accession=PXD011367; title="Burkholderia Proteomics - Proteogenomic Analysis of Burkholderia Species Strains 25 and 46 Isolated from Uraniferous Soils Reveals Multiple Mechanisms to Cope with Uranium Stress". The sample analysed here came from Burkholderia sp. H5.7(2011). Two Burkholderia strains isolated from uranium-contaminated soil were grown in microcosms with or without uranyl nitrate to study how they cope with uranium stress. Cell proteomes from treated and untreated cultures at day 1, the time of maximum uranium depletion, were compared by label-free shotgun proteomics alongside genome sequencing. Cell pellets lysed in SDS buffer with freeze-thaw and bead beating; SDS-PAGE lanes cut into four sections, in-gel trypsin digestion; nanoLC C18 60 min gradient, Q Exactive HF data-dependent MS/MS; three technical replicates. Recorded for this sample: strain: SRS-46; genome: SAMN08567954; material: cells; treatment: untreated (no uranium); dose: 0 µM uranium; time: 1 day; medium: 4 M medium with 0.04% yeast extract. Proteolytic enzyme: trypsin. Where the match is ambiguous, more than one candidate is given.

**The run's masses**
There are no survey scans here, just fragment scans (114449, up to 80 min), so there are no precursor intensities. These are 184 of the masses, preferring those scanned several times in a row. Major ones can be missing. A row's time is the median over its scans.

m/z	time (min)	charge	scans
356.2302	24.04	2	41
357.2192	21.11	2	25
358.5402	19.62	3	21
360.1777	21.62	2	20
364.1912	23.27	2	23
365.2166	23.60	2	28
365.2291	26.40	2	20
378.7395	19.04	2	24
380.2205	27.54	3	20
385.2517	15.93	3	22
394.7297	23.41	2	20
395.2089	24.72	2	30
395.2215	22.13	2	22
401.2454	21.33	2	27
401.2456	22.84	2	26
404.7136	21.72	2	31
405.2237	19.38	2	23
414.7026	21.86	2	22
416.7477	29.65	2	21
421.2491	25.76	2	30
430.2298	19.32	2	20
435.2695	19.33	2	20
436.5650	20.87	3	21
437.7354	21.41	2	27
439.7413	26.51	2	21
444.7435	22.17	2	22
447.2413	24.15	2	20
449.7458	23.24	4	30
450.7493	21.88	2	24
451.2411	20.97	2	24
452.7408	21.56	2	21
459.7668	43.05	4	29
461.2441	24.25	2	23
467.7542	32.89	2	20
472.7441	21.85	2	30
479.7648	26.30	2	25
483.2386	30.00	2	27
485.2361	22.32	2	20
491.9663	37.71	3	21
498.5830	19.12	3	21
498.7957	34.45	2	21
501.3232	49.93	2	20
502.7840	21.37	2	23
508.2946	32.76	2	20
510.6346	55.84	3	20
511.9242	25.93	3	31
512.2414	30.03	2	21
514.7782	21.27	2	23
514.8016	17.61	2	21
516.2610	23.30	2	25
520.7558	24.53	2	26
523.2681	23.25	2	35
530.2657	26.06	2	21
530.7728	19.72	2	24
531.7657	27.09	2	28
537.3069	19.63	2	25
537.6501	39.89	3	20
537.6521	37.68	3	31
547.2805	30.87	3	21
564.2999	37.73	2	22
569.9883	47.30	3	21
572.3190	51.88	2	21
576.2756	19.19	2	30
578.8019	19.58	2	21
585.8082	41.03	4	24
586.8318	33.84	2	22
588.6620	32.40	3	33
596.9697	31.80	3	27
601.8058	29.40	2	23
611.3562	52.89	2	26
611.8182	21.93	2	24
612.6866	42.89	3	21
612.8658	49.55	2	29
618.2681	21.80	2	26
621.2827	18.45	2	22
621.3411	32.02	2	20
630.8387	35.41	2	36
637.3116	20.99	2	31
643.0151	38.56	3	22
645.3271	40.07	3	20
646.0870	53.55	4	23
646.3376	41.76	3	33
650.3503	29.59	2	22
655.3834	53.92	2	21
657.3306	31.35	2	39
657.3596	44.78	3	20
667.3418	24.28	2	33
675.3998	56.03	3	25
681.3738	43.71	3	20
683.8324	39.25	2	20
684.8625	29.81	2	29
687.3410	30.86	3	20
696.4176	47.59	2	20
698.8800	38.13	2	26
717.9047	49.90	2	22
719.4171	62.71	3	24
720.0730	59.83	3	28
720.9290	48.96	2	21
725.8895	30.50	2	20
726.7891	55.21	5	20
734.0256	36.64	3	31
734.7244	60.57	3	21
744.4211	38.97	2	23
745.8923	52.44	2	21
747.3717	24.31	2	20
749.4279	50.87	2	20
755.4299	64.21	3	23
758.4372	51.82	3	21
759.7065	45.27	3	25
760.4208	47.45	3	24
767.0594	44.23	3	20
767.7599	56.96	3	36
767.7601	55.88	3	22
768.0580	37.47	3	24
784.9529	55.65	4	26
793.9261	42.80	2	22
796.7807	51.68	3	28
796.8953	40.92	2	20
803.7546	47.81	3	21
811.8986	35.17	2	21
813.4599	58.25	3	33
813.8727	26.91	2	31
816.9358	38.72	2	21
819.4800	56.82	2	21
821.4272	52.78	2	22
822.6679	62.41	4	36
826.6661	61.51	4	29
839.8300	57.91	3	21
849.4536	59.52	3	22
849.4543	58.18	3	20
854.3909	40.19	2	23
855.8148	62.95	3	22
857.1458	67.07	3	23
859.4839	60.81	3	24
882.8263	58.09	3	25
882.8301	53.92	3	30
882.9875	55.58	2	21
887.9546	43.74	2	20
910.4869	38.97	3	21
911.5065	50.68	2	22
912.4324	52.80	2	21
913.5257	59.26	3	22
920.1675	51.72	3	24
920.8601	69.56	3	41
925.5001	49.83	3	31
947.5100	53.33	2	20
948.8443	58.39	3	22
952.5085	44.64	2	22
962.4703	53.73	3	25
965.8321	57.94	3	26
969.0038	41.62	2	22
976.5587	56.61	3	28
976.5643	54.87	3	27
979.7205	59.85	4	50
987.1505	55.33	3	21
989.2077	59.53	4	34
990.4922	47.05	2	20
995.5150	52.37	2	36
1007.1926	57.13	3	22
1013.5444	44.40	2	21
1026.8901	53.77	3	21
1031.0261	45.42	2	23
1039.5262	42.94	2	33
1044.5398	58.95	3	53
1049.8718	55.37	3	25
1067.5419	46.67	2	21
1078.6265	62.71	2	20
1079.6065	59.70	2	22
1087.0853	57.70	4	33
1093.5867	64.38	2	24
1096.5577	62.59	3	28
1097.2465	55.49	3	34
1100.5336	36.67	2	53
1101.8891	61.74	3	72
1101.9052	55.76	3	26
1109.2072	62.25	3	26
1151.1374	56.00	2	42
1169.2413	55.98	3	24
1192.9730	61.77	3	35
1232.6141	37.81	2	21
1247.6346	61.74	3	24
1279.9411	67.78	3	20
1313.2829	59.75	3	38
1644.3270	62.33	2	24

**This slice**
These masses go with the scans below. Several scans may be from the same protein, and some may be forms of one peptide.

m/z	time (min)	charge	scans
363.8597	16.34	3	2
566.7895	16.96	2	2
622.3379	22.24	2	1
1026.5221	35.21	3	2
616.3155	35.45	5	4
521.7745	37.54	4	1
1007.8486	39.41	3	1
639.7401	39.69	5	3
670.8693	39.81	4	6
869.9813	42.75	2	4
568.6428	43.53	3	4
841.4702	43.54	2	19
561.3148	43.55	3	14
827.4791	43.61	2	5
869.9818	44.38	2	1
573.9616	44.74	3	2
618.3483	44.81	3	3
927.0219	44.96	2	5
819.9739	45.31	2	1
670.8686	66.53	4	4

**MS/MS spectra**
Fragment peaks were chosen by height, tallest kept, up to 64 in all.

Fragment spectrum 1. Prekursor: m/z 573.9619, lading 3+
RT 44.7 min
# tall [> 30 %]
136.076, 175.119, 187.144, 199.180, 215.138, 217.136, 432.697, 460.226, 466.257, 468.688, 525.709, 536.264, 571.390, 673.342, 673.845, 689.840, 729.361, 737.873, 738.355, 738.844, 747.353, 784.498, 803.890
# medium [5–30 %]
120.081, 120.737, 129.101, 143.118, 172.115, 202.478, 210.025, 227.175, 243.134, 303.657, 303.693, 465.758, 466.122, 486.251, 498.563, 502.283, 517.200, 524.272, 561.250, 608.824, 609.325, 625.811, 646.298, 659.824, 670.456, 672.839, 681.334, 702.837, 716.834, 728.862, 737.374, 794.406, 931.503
What each peak is: [(175.119, "y1"), (199.180, "a2"), (227.175, "b2"), (460.226, "y13^3"), (536.264, "y15^3"), (571.390, "y5"), (625.811, "y12^2"), (670.456, "y6"), (681.334, "y13-NH3^2"), (689.840, "y13^2"), (738.355, "y14-H2O^2"), (738.844, "y14-NH3^2"), (747.353, "y14^2"), (784.498, "y7"), (803.890, "y15^2")]
Peptide matches:
1. LLDQGQAGDNVGILLR + a calcium ion in place of two protons (+37.947 Da) (site open) (0.90)
Source protein: Elongation factor Tu (tuf, P33167, Burkholderia cepacia)

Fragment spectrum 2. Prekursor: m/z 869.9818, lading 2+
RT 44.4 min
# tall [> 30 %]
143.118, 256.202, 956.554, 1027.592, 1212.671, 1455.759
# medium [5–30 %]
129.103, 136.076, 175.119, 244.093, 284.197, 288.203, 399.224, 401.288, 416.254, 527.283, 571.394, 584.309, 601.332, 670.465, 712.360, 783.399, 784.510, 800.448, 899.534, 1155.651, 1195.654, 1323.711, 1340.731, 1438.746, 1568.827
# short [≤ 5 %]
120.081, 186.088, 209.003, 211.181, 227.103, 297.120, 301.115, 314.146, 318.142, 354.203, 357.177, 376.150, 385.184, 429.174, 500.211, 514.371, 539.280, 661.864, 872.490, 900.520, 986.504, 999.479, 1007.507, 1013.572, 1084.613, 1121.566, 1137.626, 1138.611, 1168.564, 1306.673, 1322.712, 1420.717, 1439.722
Compared with scan 1, the neutral mass is about 19.09 Da heavier. The peaks in common include that scan's y1, y5, y6 and y7.
What each peak is: [(143.118, "a1"), (175.119, "y1"), (186.088, "internal QG"), (244.093, "internal DQ"), (256.202, "a2"), (284.197, "b2"), (288.203, "y2"), (301.115, "internal DQG"), (314.146, "internal QGQ"), (357.177, "internal LDQ"), (385.184, "internal QGQA"), (399.224, "b3"), (401.288, "y3"), (429.174, "internal DQGQ"), (514.371, "y4"), (527.283, "b4"), (571.394, "y5"), (584.309, "b5"), (661.864, "y13-H2O^2"), (670.465, "y6"), (712.360, "b6"), (783.399, "b7"), (784.510, "y7"), (899.534, "y8"), (956.554, "y9"), (1027.592, "y10"), (1155.651, "y11"), (1168.564, "b11"), (1195.654, "y12-NH3"), (1212.671, "y12"), (1322.712, "y13-H2O"), (1323.711, "y13-NH3"), (1340.731, "y13"), (1455.759, "y14")]
Peptide matches:
1. [Carbamidomethyl]-LLDQGQAGDNVGILLR (0.65)
Source protein: Elongation factor Tu (tuf, P33167, Burkholderia cepacia), if the peptide is right

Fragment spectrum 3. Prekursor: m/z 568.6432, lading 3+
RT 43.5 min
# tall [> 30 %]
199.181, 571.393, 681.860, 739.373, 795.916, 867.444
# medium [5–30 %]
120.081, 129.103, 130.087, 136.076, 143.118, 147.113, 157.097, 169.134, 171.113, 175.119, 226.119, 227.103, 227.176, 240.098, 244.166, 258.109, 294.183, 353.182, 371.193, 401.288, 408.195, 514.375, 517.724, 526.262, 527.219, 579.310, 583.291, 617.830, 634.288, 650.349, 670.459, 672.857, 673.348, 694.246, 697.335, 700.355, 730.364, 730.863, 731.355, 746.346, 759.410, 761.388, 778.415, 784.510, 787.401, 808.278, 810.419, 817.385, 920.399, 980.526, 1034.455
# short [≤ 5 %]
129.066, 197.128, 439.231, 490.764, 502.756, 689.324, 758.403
Against scan 1, this peptide measures about 15.96 Da lighter. Shared peaks include that scan's b2, y1, y5, y6 and y7. Moved by the same mass, divided by the ion's charge: that scan's y12^2 to 617.830, y13^2 to 681.860, y14^2 to 739.373, y15^2 to 795.916.
What each peak is: [(129.066, "internal AG"), (129.103, "internal VG-CO"), (143.118, "internal GI-CO"), (157.097, "internal VG"), (171.113, "internal GI"), (175.119, "y1"), (199.181, "a2"), (227.176, "b2"), (401.288, "y3"), (514.375, "y4"), (571.393, "y5"), (617.830, "y12^2"), (670.459, "y6"), (672.857, "y13-H2O^2"), (673.348, "y13-NH3^2"), (681.860, "y13^2"), (730.364, "y14-H2O^2"), (730.863, "y14-NH3^2"), (739.373, "y14^2"), (784.510, "y7"), (787.401, "y15-NH3^2"), (795.916, "y15^2"), (1034.455, "b10")]
Peptide matches:
1. LLDQGQAGDNVGILLR with a sodium ion in place of a proton (+21.982 Da) (unlocalised) (0.90)
Source protein: Elongation factor Tu (tuf, P33167, Burkholderia cepacia)

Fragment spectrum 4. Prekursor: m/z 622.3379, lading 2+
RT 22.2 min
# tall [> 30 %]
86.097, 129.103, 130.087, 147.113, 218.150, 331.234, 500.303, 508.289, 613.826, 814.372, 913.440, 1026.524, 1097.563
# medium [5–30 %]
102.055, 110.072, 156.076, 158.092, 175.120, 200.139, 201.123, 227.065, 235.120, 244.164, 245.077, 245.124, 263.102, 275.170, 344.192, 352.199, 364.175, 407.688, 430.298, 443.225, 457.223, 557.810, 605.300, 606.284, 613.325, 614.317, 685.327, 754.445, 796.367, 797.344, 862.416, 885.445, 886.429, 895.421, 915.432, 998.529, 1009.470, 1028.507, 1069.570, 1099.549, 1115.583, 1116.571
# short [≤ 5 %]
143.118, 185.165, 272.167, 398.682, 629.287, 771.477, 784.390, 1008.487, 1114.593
What each peak is: [(86.097, "L/I immonium"), (102.055, "a1"), (129.103, "y1-H2O"), (130.087, "y1-NH3"), (147.113, "y1"), (200.139, "y2-H2O"), (201.123, "y2-NH3"), (218.150, "y2"), (227.065, "b2-H2O"), (245.077, "b2"), (331.234, "y3"), (398.682, "b7-H2O^2"), (407.688, "b7^2"), (430.298, "y4"), (457.223, "b8^2"), (500.303, "y9^2"), (557.810, "y10^2"), (613.325, "p-H2O^2"), (613.826, "p-NH3^2"), (629.287, "b5"), (771.477, "y7"), (796.367, "b7-H2O"), (797.344, "b7-NH3"), (814.372, "b7"), (885.445, "a8"), (895.421, "b8-H2O"), (913.440, "b8"), (998.529, "a9"), (1026.524, "b9"), (1069.570, "a10"), (1097.563, "b10")]
Peptide matches:
1. EDVERGQVLAK (0.99)
Source protein: Elongation factor Tu (tuf, P33167, Burkholderia cepacia)

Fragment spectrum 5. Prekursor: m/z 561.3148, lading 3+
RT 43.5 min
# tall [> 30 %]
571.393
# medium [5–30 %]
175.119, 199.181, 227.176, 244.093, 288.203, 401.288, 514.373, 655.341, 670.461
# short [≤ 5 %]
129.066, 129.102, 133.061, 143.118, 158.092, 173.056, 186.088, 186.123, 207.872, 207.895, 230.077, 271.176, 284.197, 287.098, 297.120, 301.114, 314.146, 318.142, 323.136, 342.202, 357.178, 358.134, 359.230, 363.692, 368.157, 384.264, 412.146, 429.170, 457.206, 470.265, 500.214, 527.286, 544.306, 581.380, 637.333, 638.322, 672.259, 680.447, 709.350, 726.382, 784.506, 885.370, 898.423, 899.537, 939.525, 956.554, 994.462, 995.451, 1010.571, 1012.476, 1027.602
Compared with scan 3, the neutral mass is about 21.99 Da lighter. Recurring here: scan 3's b2, y1, y3, y4, y5, y6 and y7. Shifted by that mass: that scan's b10 to 1012.476.
What each peak is: [(129.066, "internal AG"), (158.092, "y1-NH3"), (173.056, "internal GD"), (175.119, "y1"), (186.088, "internal QG"), (199.181, "a2"), (227.176, "b2"), (230.077, "internal DN"), (244.093, "internal DQ"), (271.176, "y2-NH3"), (284.197, "internal GIL"), (287.098, "internal GDN"), (288.203, "y2"), (301.114, "internal DQG"), (314.146, "internal QGQ"), (342.202, "b3"), (357.178, "internal LDQ"), (358.134, "internal AGDN"), (384.264, "y3-NH3"), (401.288, "y3"), (429.170, "internal DQGQ"), (470.265, "b4"), (514.373, "y4"), (527.286, "b5"), (571.393, "y5"), (637.333, "b6-H2O"), (638.322, "b6-NH3"), (655.341, "b6"), (670.461, "y6"), (709.350, "b7-NH3"), (726.382, "b7"), (784.506, "y7"), (898.423, "b9"), (899.537, "y8"), (939.525, "y9-NH3"), (956.554, "y9"), (994.462, "b10-H2O"), (995.451, "b10-NH3"), (1010.571, "y10-NH3"), (1012.476, "b10")]
Peptide matches:
1. LLDQGQAGDNVGILLR (0.99)
Source protein: Elongation factor Tu (tuf, P33167, Burkholderia cepacia)

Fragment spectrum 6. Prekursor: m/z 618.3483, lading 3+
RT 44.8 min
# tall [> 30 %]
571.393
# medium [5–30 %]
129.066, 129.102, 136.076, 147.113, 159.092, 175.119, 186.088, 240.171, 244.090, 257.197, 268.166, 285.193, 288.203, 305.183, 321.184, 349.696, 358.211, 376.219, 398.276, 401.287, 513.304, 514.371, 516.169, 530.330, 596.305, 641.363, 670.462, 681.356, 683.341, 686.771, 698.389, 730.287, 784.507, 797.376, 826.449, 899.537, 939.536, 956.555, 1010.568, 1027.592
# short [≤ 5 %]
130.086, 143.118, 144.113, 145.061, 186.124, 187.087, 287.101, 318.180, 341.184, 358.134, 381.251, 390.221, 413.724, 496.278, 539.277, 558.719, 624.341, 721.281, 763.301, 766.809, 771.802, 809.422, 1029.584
Against scan 5, the neutral mass is about 171.10 Da heavier. The peaks in common include scan 5's y2, y3, y4, y5, y6, y7, y8 and y9. Shifted by that mass: that scan's b2 to 398.276 (b3 here), b3 to 513.304 (b4 here), b4 to 641.363 (b5 here), b5 to 698.389 (b6 here), b6 to 826.449 (b7 here).
What each peak is: [(129.066, "internal AG"), (144.113, "a1"), (175.119, "y1"), (186.088, "internal QG"), (257.197, "a2"), (268.166, "b2-NH3"), (285.193, "b2"), (287.101, "internal GDN"), (288.203, "y2"), (321.184, "b5^2"), (341.184, "b6-NH3^2"), (349.696, "b6^2"), (358.134, "internal AGDN"), (381.251, "b3-NH3"), (398.276, "b3"), (401.287, "y3"), (413.724, "b7^2"), (496.278, "b4-NH3"), (513.304, "b4"), (514.371, "y4"), (571.393, "y5"), (624.341, "b5-NH3"), (641.363, "b5"), (670.462, "y6"), (681.356, "b6-NH3"), (698.389, "b6"), (784.507, "y7"), (809.422, "b7-NH3"), (826.449, "b7"), (899.537, "y8"), (939.536, "y9-NH3"), (956.555, "y9"), (1010.568, "y10-NH3"), (1027.592, "y10")]
Peptide matches:
1. [Carbamyl]-KLLDQGQAGDNVGILLR (0.90)
Source protein: Elongation factor Tu (tuf, P33167, Burkholderia cepacia)

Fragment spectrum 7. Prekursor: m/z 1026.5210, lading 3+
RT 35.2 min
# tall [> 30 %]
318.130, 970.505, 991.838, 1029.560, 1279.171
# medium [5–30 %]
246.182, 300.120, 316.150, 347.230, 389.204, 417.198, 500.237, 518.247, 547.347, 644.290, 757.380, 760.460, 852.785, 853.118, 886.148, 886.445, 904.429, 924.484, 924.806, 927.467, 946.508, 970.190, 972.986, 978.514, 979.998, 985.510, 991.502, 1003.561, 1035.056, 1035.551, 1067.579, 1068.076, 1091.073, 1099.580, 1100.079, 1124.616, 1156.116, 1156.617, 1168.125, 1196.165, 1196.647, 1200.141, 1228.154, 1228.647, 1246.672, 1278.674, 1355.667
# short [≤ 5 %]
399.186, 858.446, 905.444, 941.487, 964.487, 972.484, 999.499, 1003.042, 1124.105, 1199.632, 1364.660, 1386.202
What each peak is: no ion series assigned
Peptide matches: no peptide assigned

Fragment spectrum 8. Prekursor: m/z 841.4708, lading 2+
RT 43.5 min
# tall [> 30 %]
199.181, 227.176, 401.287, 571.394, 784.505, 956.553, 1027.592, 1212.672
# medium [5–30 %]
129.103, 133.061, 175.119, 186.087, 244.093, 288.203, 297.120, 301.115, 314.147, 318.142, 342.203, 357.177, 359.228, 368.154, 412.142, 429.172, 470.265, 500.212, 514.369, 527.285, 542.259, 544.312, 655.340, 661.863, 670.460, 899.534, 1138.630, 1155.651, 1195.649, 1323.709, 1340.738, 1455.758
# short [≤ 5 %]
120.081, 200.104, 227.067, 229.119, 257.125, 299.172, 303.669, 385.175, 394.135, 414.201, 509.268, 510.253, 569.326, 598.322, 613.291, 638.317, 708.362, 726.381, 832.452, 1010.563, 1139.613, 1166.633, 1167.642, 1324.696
Same neutral mass as scan 5, in a different charge state and at about the same time. Shared peaks include that scan's y2, y3, y4, y5, y6, y7, y8 and y9.
What each peak is: [(175.119, "y1"), (186.087, "internal QG"), (199.181, "a2"), (200.104, "internal QA"), (227.176, "b2"), (229.119, "internal LD"), (244.093, "internal DQ"), (257.125, "internal GQA"), (288.203, "y2"), (301.115, "internal DQG"), (314.147, "internal QGQ"), (342.203, "b3"), (357.177, "internal LDQ"), (401.287, "y3"), (414.201, "internal LDQG"), (429.172, "internal DQGQ"), (470.265, "b4"), (509.268, "b5-H2O"), (510.253, "b5-NH3"), (514.369, "y4"), (527.285, "b5"), (569.326, "y11-H2O^2"), (571.394, "y5"), (598.322, "y12-NH3^2"), (638.317, "b6-NH3"), (655.340, "b6"), (661.863, "y13-H2O^2"), (670.460, "y6"), (708.362, "b7-H2O"), (726.381, "b7"), (784.505, "y7"), (899.534, "y8"), (956.553, "y9"), (1010.563, "y10-NH3"), (1027.592, "y10"), (1138.630, "y11-NH3"), (1155.651, "y11"), (1195.649, "y12-NH3"), (1212.672, "y12"), (1323.709, "y13-NH3"), (1340.738, "y13"), (1455.758, "y14")]
Peptide matches:
1. LLDQGQAGDNVGILLR (0.99)
Source protein: Elongation factor Tu (tuf, P33167, Burkholderia cepacia)

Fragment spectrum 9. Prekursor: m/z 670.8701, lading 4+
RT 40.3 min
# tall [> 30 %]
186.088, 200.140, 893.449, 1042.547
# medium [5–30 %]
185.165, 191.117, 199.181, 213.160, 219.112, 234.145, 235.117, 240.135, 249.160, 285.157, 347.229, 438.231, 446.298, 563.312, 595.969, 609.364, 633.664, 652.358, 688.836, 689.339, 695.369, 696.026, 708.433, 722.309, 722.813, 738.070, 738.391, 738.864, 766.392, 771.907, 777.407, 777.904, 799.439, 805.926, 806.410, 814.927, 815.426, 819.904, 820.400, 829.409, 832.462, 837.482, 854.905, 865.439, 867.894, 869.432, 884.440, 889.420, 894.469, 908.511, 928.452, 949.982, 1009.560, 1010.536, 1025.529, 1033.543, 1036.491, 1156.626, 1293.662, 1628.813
What each peak is: [(185.165, "internal VL-CO"), (186.088, "b2"), (200.140, "internal AK"), (213.160, "internal VL"), (234.145, "y2"), (235.117, "internal PH"), (285.157, "b3"), (347.229, "y3"), (446.298, "y4"), (609.364, "y5"), (695.369, "y19^3"), (708.433, "y6"), (738.070, "y20^3"), (799.439, "y22^3"), (805.926, "y14-H2O^2"), (806.410, "y14-NH3^2"), (814.927, "y14^2"), (815.426, "y14^2 M+1"), (832.462, "y23^3"), (908.511, "y8"), (1009.560, "y9"), (1033.543, "y19-H2O^2"), (1042.547, "y19^2"), (1156.626, "y10")]
Peptide matches:
1. GQVLAKPGSITPHTHFTAEVYVLSK (0.99)
Source protein: Elongation factor Tu (tuf, P33167, Burkholderia cepacia)

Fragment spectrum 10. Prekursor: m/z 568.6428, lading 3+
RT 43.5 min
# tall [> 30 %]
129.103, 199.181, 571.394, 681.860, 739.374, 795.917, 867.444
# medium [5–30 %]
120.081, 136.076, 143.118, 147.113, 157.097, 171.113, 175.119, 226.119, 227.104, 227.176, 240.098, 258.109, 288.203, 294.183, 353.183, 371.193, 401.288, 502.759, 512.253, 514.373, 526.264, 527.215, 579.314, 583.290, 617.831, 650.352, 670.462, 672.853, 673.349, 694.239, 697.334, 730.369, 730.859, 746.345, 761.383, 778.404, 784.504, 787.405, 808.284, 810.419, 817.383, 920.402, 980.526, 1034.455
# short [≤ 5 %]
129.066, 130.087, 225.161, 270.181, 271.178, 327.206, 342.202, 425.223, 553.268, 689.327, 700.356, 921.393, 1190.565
The same precursor as scan 3 and at about the same time. Recurring here: that scan's y4, y5, y6, y7, y12^2, y13^2, y14^2 and y15^2.
What each peak is: [(129.066, "internal AG"), (129.103, "internal VG-CO"), (143.118, "internal GI-CO"), (157.097, "internal VG"), (171.113, "internal GI"), (175.119, "y1"), (199.181, "a2"), (227.176, "b2"), (270.181, "internal VGI"), (271.178, "y2-NH3"), (288.203, "y2"), (342.202, "b3"), (401.288, "y3"), (514.373, "y4"), (571.394, "y5"), (617.831, "y12^2"), (670.462, "y6"), (672.853, "y13-H2O^2"), (673.349, "y13-NH3^2"), (681.860, "y13^2"), (730.369, "y14-H2O^2"), (730.859, "y14-NH3^2"), (739.374, "y14^2"), (784.504, "y7"), (787.405, "y15-NH3^2"), (795.917, "y15^2"), (920.402, "b9"), (1034.455, "b10")]
Peptide matches:
1. LLDQGQAGDNVGILLR with a sodium ion in place of a proton (+21.982 Da) (unlocalised) (0.90)
Source protein: Elongation factor Tu (tuf, P33167, Burkholderia cepacia)

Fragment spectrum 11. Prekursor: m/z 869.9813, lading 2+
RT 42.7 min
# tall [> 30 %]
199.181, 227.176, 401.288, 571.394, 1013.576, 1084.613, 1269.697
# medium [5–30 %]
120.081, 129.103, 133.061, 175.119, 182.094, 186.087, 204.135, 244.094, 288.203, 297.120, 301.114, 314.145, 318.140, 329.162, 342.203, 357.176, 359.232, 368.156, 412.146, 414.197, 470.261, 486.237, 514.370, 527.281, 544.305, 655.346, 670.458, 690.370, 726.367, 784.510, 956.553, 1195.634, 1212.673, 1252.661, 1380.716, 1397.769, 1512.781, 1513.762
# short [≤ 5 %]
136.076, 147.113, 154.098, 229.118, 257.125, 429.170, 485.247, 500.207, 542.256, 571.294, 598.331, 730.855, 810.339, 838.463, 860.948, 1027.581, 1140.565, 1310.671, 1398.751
Relative to scan 8, this peptide measures about 57.02 Da heavier. The peaks in common include scan 8's b6, y1, y2, y3, y4, y5, y6 and y7. Moved by the same mass: that scan's y8 to 956.553, y9 to 1013.576, y10 to 1084.613, y11 to 1212.673, y12 to 1269.697.
What each peak is: [(175.119, "y1"), (186.087, "internal QG"), (199.181, "a2"), (227.176, "b2"), (229.118, "internal LD"), (244.094, "internal DQ"), (257.125, "internal GQA"), (288.203, "y2"), (301.114, "internal DQG"), (314.145, "internal QGQ"), (342.203, "b3"), (357.176, "internal LDQ"), (401.288, "y3"), (414.197, "internal LDQG"), (429.170, "internal DQGQ"), (470.261, "b4"), (514.370, "y4"), (527.281, "b5"), (571.394, "y5"), (598.331, "y11-NH3^2"), (655.346, "b6"), (670.458, "y6"), (690.370, "y13-H2O^2"), (784.510, "y7"), (956.553, "y8"), (1013.576, "y9"), (1084.613, "y10"), (1195.634, "y11-NH3"), (1212.673, "y11"), (1252.661, "y12-NH3"), (1269.697, "y12"), (1380.716, "y13-NH3"), (1512.781, "y14")]
Peptide matches:
1. LLDQGQAGD[Carbamidomethyl]NVGILLR (0.90)
Source protein: Elongation factor Tu (tuf, P33167, Burkholderia cepacia)

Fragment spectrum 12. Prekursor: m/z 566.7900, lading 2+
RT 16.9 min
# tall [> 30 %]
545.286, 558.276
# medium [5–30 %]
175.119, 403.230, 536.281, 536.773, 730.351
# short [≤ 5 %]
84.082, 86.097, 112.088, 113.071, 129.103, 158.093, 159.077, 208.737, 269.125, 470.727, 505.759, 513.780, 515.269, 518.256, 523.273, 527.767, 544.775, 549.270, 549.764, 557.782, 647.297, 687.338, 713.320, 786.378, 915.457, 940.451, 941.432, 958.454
What each peak is: [(112.088, "R-NH3 immonium"), (158.093, "y1-NH3"), (159.077, "b2"), (175.119, "y1"), (403.230, "y3"), (470.727, "b8-H2O^2"), (518.256, "y4"), (557.782, "p-H2O^2"), (558.276, "p-NH3^2"), (647.297, "y5"), (713.320, "b6-NH3"), (730.351, "b6"), (786.378, "y6-NH3"), (940.451, "b8-H2O"), (941.432, "b8-NH3"), (958.454, "b8")]
Peptide matches:
1. GTK[Carbamyl]REDVER (0.80)
2. [Carbamyl]-GTKREDVER (0.05)
Source protein: Elongation factor Tu (tuf, P33167, Burkholderia cepacia)

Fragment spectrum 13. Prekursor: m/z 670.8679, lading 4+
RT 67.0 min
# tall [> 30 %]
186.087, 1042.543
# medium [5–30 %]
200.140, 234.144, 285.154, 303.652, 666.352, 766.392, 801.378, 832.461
Same precursor as scan 9, but 27 min later. The peaks in common include scan 9's b2, b3, y2, y19^2 and y23^3.
What each peak is: [(186.087, "b2"), (200.140, "internal AK"), (234.144, "y2"), (285.154, "b3"), (666.352, "p-H2O^4"), (766.392, "y13^2"), (832.461, "y23^3"), (1042.543, "y19^2")]
Peptide matches:
1. GQVLAKPGSITPHTHFTAEVYVLSK (0.60)
Source protein: Elongation factor Tu (tuf, P33167, Burkholderia cepacia), if the peptide is right

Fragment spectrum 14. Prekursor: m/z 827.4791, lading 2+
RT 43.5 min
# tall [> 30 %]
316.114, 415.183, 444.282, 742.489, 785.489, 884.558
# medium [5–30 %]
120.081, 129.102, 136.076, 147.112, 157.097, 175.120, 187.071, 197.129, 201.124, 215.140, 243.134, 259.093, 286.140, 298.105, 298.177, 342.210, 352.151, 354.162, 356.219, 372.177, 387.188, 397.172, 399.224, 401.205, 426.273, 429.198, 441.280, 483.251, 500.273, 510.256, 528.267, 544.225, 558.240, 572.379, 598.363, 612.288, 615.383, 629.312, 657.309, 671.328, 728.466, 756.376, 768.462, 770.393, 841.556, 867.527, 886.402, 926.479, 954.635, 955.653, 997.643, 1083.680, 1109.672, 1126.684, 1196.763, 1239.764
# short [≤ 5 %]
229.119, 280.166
What each peak is: [(129.102, "a2"), (147.112, "y1"), (157.097, "b2"), (187.071, "internal GE"), (201.124, "internal TV"), (215.140, "internal EI-CO"), (243.134, "internal EI"), (259.093, "internal EE"), (280.166, "internal PTV-H2O"), (286.140, "b3"), (298.105, "internal GEE-H2O"), (298.177, "internal PTV"), (316.114, "internal GEE"), (356.219, "internal IEI"), (372.177, "internal EEI"), (387.188, "a4"), (397.172, "b4-H2O"), (399.224, "internal EIVG"), (415.183, "b4"), (426.273, "y4-H2O"), (429.198, "internal GEEI"), (441.280, "internal VGIK[Carbamyl]"), (444.282, "y4"), (500.273, "a5"), (510.256, "b5-H2O"), (528.267, "b5"), (615.383, "y5"), (629.312, "a6"), (657.309, "b6"), (728.466, "y6"), (768.462, "y7-NH3"), (770.393, "b7"), (785.489, "y7"), (867.527, "y8-NH3"), (884.558, "y8"), (926.479, "b9"), (997.643, "y9"), (1126.684, "y10"), (1239.764, "y11")]
Peptide matches:
1. VGEEIEIVGIK[Carbamyl]PTVK (0.90)
Source protein: Elongation factor Tu (tuf, P33167, Burkholderia cepacia)

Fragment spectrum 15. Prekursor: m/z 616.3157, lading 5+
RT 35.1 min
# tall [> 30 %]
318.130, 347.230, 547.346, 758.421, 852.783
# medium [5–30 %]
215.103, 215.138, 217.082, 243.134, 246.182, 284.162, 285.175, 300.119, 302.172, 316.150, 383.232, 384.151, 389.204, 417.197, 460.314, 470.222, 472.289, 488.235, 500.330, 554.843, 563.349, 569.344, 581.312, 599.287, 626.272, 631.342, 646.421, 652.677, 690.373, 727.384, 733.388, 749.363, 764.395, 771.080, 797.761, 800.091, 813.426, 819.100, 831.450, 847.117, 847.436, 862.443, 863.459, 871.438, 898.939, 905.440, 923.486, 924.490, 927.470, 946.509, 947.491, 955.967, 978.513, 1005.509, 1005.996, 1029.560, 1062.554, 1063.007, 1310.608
What each peak is: [(246.182, "y2"), (284.162, "internal SIT-H2O"), (300.119, "b3-H2O"), (302.172, "internal SIT"), (316.150, "internal TDV"), (318.130, "b3"), (347.230, "y3"), (384.151, "internal PGDN"), (389.204, "a4"), (417.197, "b4"), (460.314, "y4"), (547.346, "y5"), (646.421, "y6"), (1029.560, "y10")]
Peptide matches:
1. TTDVTGSIE[Carbamidomethyl]LPKDKEM[Oxidation]VMPGDNVSITVK (0.10)
2. TTDVTGSIELPKD[Carbamidomethyl]KEM[Oxidation]VMPGDNVSITVK (0.10)
3. TTDVTGSIELPKDKE[Carbamidomethyl]M[Oxidation]VMPGDNVSITVK (0.05)
4. TTDVTGSIELPKDKEM[Oxidation]VM[Carbamidomethyl]PGDNVSITVK (0.05)
Source protein: Elongation factor Tu (tuf, P33167, Burkholderia cepacia), if the peptide is right

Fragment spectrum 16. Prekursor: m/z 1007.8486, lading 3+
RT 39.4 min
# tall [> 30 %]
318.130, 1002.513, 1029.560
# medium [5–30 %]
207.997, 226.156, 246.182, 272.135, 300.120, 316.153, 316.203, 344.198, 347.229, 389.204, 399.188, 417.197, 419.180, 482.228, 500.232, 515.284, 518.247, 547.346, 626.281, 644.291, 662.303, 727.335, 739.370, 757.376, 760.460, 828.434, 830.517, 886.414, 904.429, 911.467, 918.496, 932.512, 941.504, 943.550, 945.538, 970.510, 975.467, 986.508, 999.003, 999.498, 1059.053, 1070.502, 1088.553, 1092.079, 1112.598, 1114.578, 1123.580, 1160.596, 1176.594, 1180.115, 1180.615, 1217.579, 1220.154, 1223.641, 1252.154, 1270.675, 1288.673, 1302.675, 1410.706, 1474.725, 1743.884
What each peak is: [(226.156, "internal PK"), (246.182, "y2"), (300.120, "b3-H2O"), (316.153, "internal TDV"), (318.130, "b3"), (347.229, "y3"), (389.204, "a4"), (399.188, "b4-H2O"), (417.197, "b4"), (500.232, "b5-H2O"), (515.284, "y10^2"), (518.247, "b5"), (547.346, "y5"), (644.291, "b7-H2O"), (662.303, "b7"), (757.376, "b8-H2O"), (760.460, "y7"), (886.414, "b9-H2O"), (904.429, "b9"), (932.512, "y9"), (970.510, "y18-CH4SO^2"), (999.498, "b10-H2O"), (1002.513, "y18^2"), (1029.560, "y10"), (1059.053, "y19^2"), (1114.578, "b11"), (1123.580, "y20^2"), (1160.596, "y11"), (1180.115, "y21^2"), (1180.615, "y21^2 M+1"), (1220.154, "y23-CH4SO^2"), (1223.641, "y22^2"), (1252.154, "y23^2"), (1270.675, "y24-CH4SO^2"), (1302.675, "y24^2")]
Peptide matches:
1. TTDVTGSIELPKDKEM[Oxidation]VMPGDNVSITVK selected as M+1 (0.70)
2. TTDVTGSIELPKDKEMVM[Oxidation]PGDNVSITVK selected as M+1 (0.25)
Source protein: Elongation factor Tu (tuf, P33167, Burkholderia cepacia)

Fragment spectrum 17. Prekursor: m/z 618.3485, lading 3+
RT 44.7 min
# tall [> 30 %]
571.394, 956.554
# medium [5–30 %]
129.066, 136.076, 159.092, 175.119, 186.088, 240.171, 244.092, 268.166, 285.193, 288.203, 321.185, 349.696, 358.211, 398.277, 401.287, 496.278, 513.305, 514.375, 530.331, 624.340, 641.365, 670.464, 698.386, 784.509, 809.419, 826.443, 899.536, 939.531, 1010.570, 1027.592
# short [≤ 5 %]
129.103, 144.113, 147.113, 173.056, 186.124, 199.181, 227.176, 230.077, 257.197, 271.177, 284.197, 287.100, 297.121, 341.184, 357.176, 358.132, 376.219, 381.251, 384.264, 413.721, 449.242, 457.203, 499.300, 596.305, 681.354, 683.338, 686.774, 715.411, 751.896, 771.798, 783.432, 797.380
The same precursor as scan 6 and at about the same time. The peaks in common include that scan's y3, y4, y5, y6, y7, y8, y9 and y10.
What each peak is: [(129.066, "internal AG"), (144.113, "a1"), (173.056, "internal GD"), (175.119, "y1"), (186.088, "internal QG"), (199.181, "internal LL-CO"), (227.176, "internal LL"), (230.077, "internal DN"), (244.092, "internal DQ"), (257.197, "a2"), (268.166, "b2-NH3"), (271.177, "y2-NH3"), (284.197, "internal GIL"), (285.193, "b2"), (287.100, "internal GDN"), (288.203, "y2"), (321.185, "b5^2"), (341.184, "b6-NH3^2"), (349.696, "b6^2"), (357.176, "internal LDQ"), (381.251, "b3-NH3"), (384.264, "y3-NH3"), (398.277, "b3"), (401.287, "y3"), (413.721, "b7^2"), (449.242, "b8^2"), (496.278, "b4-NH3"), (513.305, "b4"), (514.375, "y4"), (571.394, "y5"), (624.340, "b5-NH3"), (641.365, "b5"), (670.464, "y6"), (681.354, "b6-NH3"), (698.386, "b6"), (784.509, "y7"), (809.419, "b7-NH3"), (826.443, "b7"), (899.536, "y8"), (939.531, "y9-NH3"), (956.554, "y9"), (1010.570, "y10-NH3"), (1027.592, "y10")]
Peptide matches:
1. [Carbamyl]-KLLDQGQAGDNVGILLR (0.90)
Source protein: Elongation factor Tu (tuf, P33167, Burkholderia cepacia)

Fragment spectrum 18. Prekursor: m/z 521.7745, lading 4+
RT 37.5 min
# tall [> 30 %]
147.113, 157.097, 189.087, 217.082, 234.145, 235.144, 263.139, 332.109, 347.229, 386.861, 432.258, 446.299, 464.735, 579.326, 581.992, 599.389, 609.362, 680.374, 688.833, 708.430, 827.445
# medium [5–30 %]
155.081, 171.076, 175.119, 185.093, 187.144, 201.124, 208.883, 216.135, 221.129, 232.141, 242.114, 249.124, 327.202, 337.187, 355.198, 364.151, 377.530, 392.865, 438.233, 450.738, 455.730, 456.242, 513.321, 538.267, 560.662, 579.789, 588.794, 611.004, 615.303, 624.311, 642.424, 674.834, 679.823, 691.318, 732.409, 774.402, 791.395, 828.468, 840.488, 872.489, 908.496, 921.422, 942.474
Relative to scan 9, the neutral mass is about 596.38 Da lighter. The peaks in common include scan 9's y2, y3, y4, y5 and y6.
What each peak is: [(147.113, "y1"), (155.081, "b2"), (216.135, "y2-H2O"), (234.145, "y2"), (242.114, "b3"), (327.202, "a4"), (337.187, "b4-H2O"), (347.229, "y3"), (355.198, "b4"), (392.865, "b11^3"), (438.233, "b5-H2O"), (446.299, "y4"), (455.730, "b9-H2O^2"), (456.242, "b5"), (464.735, "b9^2"), (538.267, "b10^2"), (579.789, "b11-H2O^2"), (588.794, "b11^2"), (609.362, "y5"), (615.303, "b12-H2O^2"), (624.311, "b12^2"), (679.823, "b13-H2O^2"), (688.833, "b13^2"), (708.430, "y6")]
Peptide matches:
1. PGSITPHTHFTAEVYVLSK (0.99)
Source protein: Elongation factor Tu (tuf, P33167, Burkholderia cepacia)

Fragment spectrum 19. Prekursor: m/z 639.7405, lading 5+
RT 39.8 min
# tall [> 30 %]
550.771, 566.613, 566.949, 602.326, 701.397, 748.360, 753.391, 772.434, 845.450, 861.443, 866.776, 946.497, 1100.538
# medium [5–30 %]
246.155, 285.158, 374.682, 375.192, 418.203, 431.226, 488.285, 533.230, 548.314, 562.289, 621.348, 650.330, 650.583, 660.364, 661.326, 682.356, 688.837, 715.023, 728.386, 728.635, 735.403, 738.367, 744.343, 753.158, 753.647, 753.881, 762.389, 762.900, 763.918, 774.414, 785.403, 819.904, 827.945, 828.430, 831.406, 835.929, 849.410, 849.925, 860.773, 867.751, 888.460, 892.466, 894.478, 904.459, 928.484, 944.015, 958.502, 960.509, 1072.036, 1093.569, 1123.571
Against scan 9, this peptide measures about 514.21 Da heavier. Recurring here: scan 9's b3. Moved by the same mass, divided by the ion's charge: scan 9's y2 to 748.360 (y7 here), y3 to 861.443 (y8 here), y4 to 960.509 (y9 here), y5 to 1123.571 (y10 here), y14^2 to 1072.036 (y19^2 here).
What each peak is: [(285.158, "b3"), (374.682, "y7^2"), (375.192, "y10^3"), (418.203, "y4"), (431.226, "y8^2"), (533.230, "y5"), (562.289, "y10^2"), (661.326, "y6"), (715.023, "y19^3"), (748.360, "y7"), (753.391, "y14-H2O^2"), (753.881, "y14-NH3^2"), (762.389, "y14^2"), (827.945, "b16-NH3^2"), (835.929, "y15^2"), (845.450, "b24^3"), (861.443, "y8"), (866.776, "y24^3"), (904.459, "y16^2"), (960.509, "y9"), (1072.036, "y19^2"), (1123.571, "y10")]
Peptide matches:
1. GQVLAKPGSITPHTHFTAEVYVLSKDEGGR (0.90)
Source protein: Elongation factor Tu (tuf, P33167, Burkholderia cepacia)
Probably mixed in: RIEVGKENTTIIDGAGEAVNIEAR/4 at m/z 639.59, with y2 246.155, y4 488.285, y5 602.326, y6 701.397, y7 772.434

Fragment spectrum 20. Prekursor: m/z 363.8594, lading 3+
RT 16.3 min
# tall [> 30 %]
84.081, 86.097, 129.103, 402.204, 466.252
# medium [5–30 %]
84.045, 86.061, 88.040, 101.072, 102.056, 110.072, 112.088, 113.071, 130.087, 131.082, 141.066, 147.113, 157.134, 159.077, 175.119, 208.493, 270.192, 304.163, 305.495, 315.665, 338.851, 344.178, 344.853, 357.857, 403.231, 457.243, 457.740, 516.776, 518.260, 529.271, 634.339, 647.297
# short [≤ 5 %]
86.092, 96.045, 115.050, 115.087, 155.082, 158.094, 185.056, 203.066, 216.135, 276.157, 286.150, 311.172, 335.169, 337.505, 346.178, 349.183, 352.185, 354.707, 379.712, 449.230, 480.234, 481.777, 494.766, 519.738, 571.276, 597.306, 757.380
What each peak is: [(84.045, "E-H2O immonium"), (84.081, "K-NH3 immonium"), (88.040, "D immonium"), (102.056, "E immonium"), (112.088, "R-NH3 immonium"), (131.082, "a2"), (141.066, "b2-H2O"), (158.094, "y1-NH3"), (159.077, "b2"), (175.119, "y1"), (286.150, "y2-H2O"), (304.163, "y2"), (311.172, "y7^3"), (335.169, "b6-H2O^2"), (344.178, "b6^2"), (344.853, "y8^3"), (357.857, "p-H2O^3"), (402.204, "y6^2"), (403.231, "y3"), (449.230, "b8-H2O^2"), (457.243, "y7-H2O^2"), (457.740, "y7-NH3^2"), (466.252, "y7^2"), (516.776, "y8^2"), (518.260, "y4"), (529.271, "internal KRED"), (647.297, "y5")]
Peptide matches:
1. GTKREDVER (0.99)
Source protein: Elongation factor Tu (tuf, P33167, Burkholderia cepacia)

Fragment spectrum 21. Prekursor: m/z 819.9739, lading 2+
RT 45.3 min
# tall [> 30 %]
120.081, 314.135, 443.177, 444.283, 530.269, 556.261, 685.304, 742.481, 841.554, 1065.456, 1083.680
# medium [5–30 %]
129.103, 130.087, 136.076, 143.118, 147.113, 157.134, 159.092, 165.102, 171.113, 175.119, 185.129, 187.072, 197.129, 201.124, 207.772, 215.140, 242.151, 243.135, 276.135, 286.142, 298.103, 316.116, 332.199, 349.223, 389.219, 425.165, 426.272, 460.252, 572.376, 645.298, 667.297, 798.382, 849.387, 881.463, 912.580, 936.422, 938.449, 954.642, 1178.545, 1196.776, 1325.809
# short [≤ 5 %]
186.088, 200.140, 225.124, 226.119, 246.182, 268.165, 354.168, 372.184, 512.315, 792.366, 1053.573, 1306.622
What each peak is: [(129.103, "y1-H2O"), (130.087, "y1-NH3"), (143.118, "internal GI-CO"), (147.113, "y1"), (171.113, "internal GI"), (187.072, "internal GE"), (201.124, "internal TV"), (215.140, "internal EI-CO"), (225.124, "internal EI-H2O"), (243.135, "internal EI"), (246.182, "y2"), (286.142, "a3"), (298.103, "internal GEE-H2O"), (314.135, "b3"), (316.116, "internal GEE"), (425.165, "b4-H2O"), (426.272, "y4-H2O"), (443.177, "b4"), (444.283, "y4"), (556.261, "b5"), (572.376, "y5"), (667.297, "b6-H2O"), (685.304, "b6"), (742.481, "y7"), (798.382, "b7"), (841.554, "y8"), (954.642, "y9"), (1083.680, "y10"), (1196.776, "y11"), (1325.809, "y12")]
Peptide matches:
1. [Formyl]-VGEEIEIVGIKPTVK (0.90)
Source protein: Elongation factor Tu (tuf, P33167, Burkholderia cepacia)

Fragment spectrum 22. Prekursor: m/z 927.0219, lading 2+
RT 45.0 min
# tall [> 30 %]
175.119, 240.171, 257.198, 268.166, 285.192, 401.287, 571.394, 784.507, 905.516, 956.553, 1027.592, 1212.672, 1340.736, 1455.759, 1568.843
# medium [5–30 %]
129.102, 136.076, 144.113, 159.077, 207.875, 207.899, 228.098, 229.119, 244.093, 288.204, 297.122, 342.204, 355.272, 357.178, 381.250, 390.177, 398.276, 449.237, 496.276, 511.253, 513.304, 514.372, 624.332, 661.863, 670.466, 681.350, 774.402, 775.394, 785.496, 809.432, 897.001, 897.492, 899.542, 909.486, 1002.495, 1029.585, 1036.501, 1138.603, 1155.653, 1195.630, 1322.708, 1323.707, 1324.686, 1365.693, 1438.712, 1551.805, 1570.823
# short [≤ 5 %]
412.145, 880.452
Same neutral mass as scan 17, at another charge and at about the same time. Shared peaks include that scan's y3, y4, y5, y6, y7, y8, y9 and y10.
What each peak is: [(144.113, "a1"), (175.119, "y1"), (229.119, "internal LD"), (244.093, "internal DQ"), (257.198, "a2"), (268.166, "b2-NH3"), (285.192, "b2"), (288.204, "y2"), (342.204, "internal LLD"), (357.178, "internal LDQ"), (381.250, "b3-NH3"), (398.276, "b3"), (401.287, "y3"), (496.276, "b4-NH3"), (513.304, "b4"), (514.372, "y4"), (571.394, "y5"), (624.332, "b5-NH3"), (661.863, "y13-H2O^2"), (670.466, "y6"), (784.507, "y7"), (880.452, "b8-NH3"), (899.542, "y8"), (956.553, "y9"), (1027.592, "y10"), (1155.653, "y11"), (1212.672, "y12"), (1322.708, "y13-H2O"), (1323.707, "y13-NH3"), (1340.736, "y13"), (1455.759, "y14"), (1551.805, "y15-NH3"), (1568.843, "y15")]
Peptide matches:
1. [Carbamyl]-KLLDQGQAGDNVGILLR (0.70)
2. K[Carbamyl]LLDQGQAGDNVGILLR (0.20)
Source protein: Elongation factor Tu (tuf, P33167, Burkholderia cepacia)

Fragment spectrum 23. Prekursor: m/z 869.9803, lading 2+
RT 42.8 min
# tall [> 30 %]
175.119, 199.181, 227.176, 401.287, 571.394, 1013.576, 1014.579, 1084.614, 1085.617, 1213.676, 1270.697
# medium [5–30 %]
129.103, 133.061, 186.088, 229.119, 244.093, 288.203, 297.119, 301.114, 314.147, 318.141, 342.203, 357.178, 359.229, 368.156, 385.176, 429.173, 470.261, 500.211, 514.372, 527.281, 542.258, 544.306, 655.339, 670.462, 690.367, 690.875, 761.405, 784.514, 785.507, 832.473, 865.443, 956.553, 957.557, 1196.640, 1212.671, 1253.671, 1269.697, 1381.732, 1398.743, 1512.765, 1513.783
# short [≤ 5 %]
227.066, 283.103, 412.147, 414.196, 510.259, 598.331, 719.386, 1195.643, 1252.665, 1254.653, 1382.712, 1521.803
The same precursor as scan 11 and at about the same time. Recurring here: scan 11's y5, y6, y8, y9, y10, y11, y12 and y14.
What each peak is: [(175.119, "y1"), (186.088, "internal QG"), (199.181, "a2"), (227.176, "b2"), (229.119, "internal LD"), (244.093, "internal DQ"), (288.203, "y2"), (301.114, "internal DQG"), (314.147, "internal QGQ"), (342.203, "b3"), (357.178, "internal LDQ"), (401.287, "y3"), (414.196, "internal LDQG"), (429.173, "internal DQGQ"), (470.261, "b4"), (510.259, "b5-NH3"), (514.372, "y4"), (527.281, "b5"), (571.394, "y5"), (598.331, "y11-NH3^2"), (655.339, "b6"), (670.462, "y6"), (690.367, "y13-H2O^2"), (956.553, "y8"), (1013.576, "y9"), (1084.614, "y10"), (1195.643, "y11-NH3"), (1196.640, "y11-NH3 M+1"), (1212.671, "y11"), (1252.665, "y12-NH3"), (1269.697, "y12"), (1512.765, "y14")]
Peptide matches:
1. LLDQGQAGD[Carbamidomethyl]NVGILLR (0.75)
Source protein: Elongation factor Tu (tuf, P33167, Burkholderia cepacia), if the peptide is right

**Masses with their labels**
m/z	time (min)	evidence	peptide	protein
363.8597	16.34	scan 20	GTKREDVER	tuf
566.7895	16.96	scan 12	GTK[Carbamyl]REDVER (site uncertain)	tuf
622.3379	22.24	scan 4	EDVERGQVLAK	tuf
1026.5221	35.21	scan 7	unassigned	-
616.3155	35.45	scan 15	TTDVTGSIE[Carbamidomethyl]LPKDKEM[Oxidation]VMPGDNVSITVK (only a guess)	tuf, if the peptide is right
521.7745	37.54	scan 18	PGSITPHTHFTAEVYVLSK	tuf
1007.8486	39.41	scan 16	TTDVTGSIELPKDKEM[Oxidation]VMPGDNVSITVK selected as M+1 (site uncertain)	tuf
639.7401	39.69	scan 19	GQVLAKPGSITPHTHFTAEVYVLSKDEGGR	tuf
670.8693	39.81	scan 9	GQVLAKPGSITPHTHFTAEVYVLSK	tuf
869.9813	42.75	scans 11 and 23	LLDQGQAGD[Carbamidomethyl]NVGILLR	tuf
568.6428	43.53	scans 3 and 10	LLDQGQAGDNVGILLR with a sodium ion in place of a proton (+21.982 Da); the site is not settled	tuf
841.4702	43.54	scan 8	LLDQGQAGDNVGILLR	tuf
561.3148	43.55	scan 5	LLDQGQAGDNVGILLR	tuf
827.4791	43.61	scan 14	VGEEIEIVGIK[Carbamyl]PTVK	tuf
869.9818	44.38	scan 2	[Carbamidomethyl]-LLDQGQAGDNVGILLR (uncertain)	tuf, if the peptide is right
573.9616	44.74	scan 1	LLDQGQAGDNVGILLR, carrying a calcium ion in place of two protons (+37.947 Da) at an undetermined site	tuf
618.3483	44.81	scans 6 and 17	[Carbamyl]-KLLDQGQAGDNVGILLR	tuf
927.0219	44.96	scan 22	[Carbamyl]-KLLDQGQAGDNVGILLR (site uncertain)	tuf
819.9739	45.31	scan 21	[Formyl]-VGEEIEIVGIKPTVK	tuf
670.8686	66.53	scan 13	GQVLAKPGSITPHTHFTAEVYVLSK (uncertain)	tuf, if the peptide is right

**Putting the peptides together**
- Scans 1, 3, 4, 5, 6, 8, 9, 10, 11, 12, 14, 16, 17, 18, 19, 20, 21 and 22: 9 peptides of Elongation factor Tu (tuf, P33167, Burkholderia cepacia). These scans cover residues 241-255, 266-321 and 337-364 of its 396 residues. Scans 2, 13, 15 and 23 may belong here too.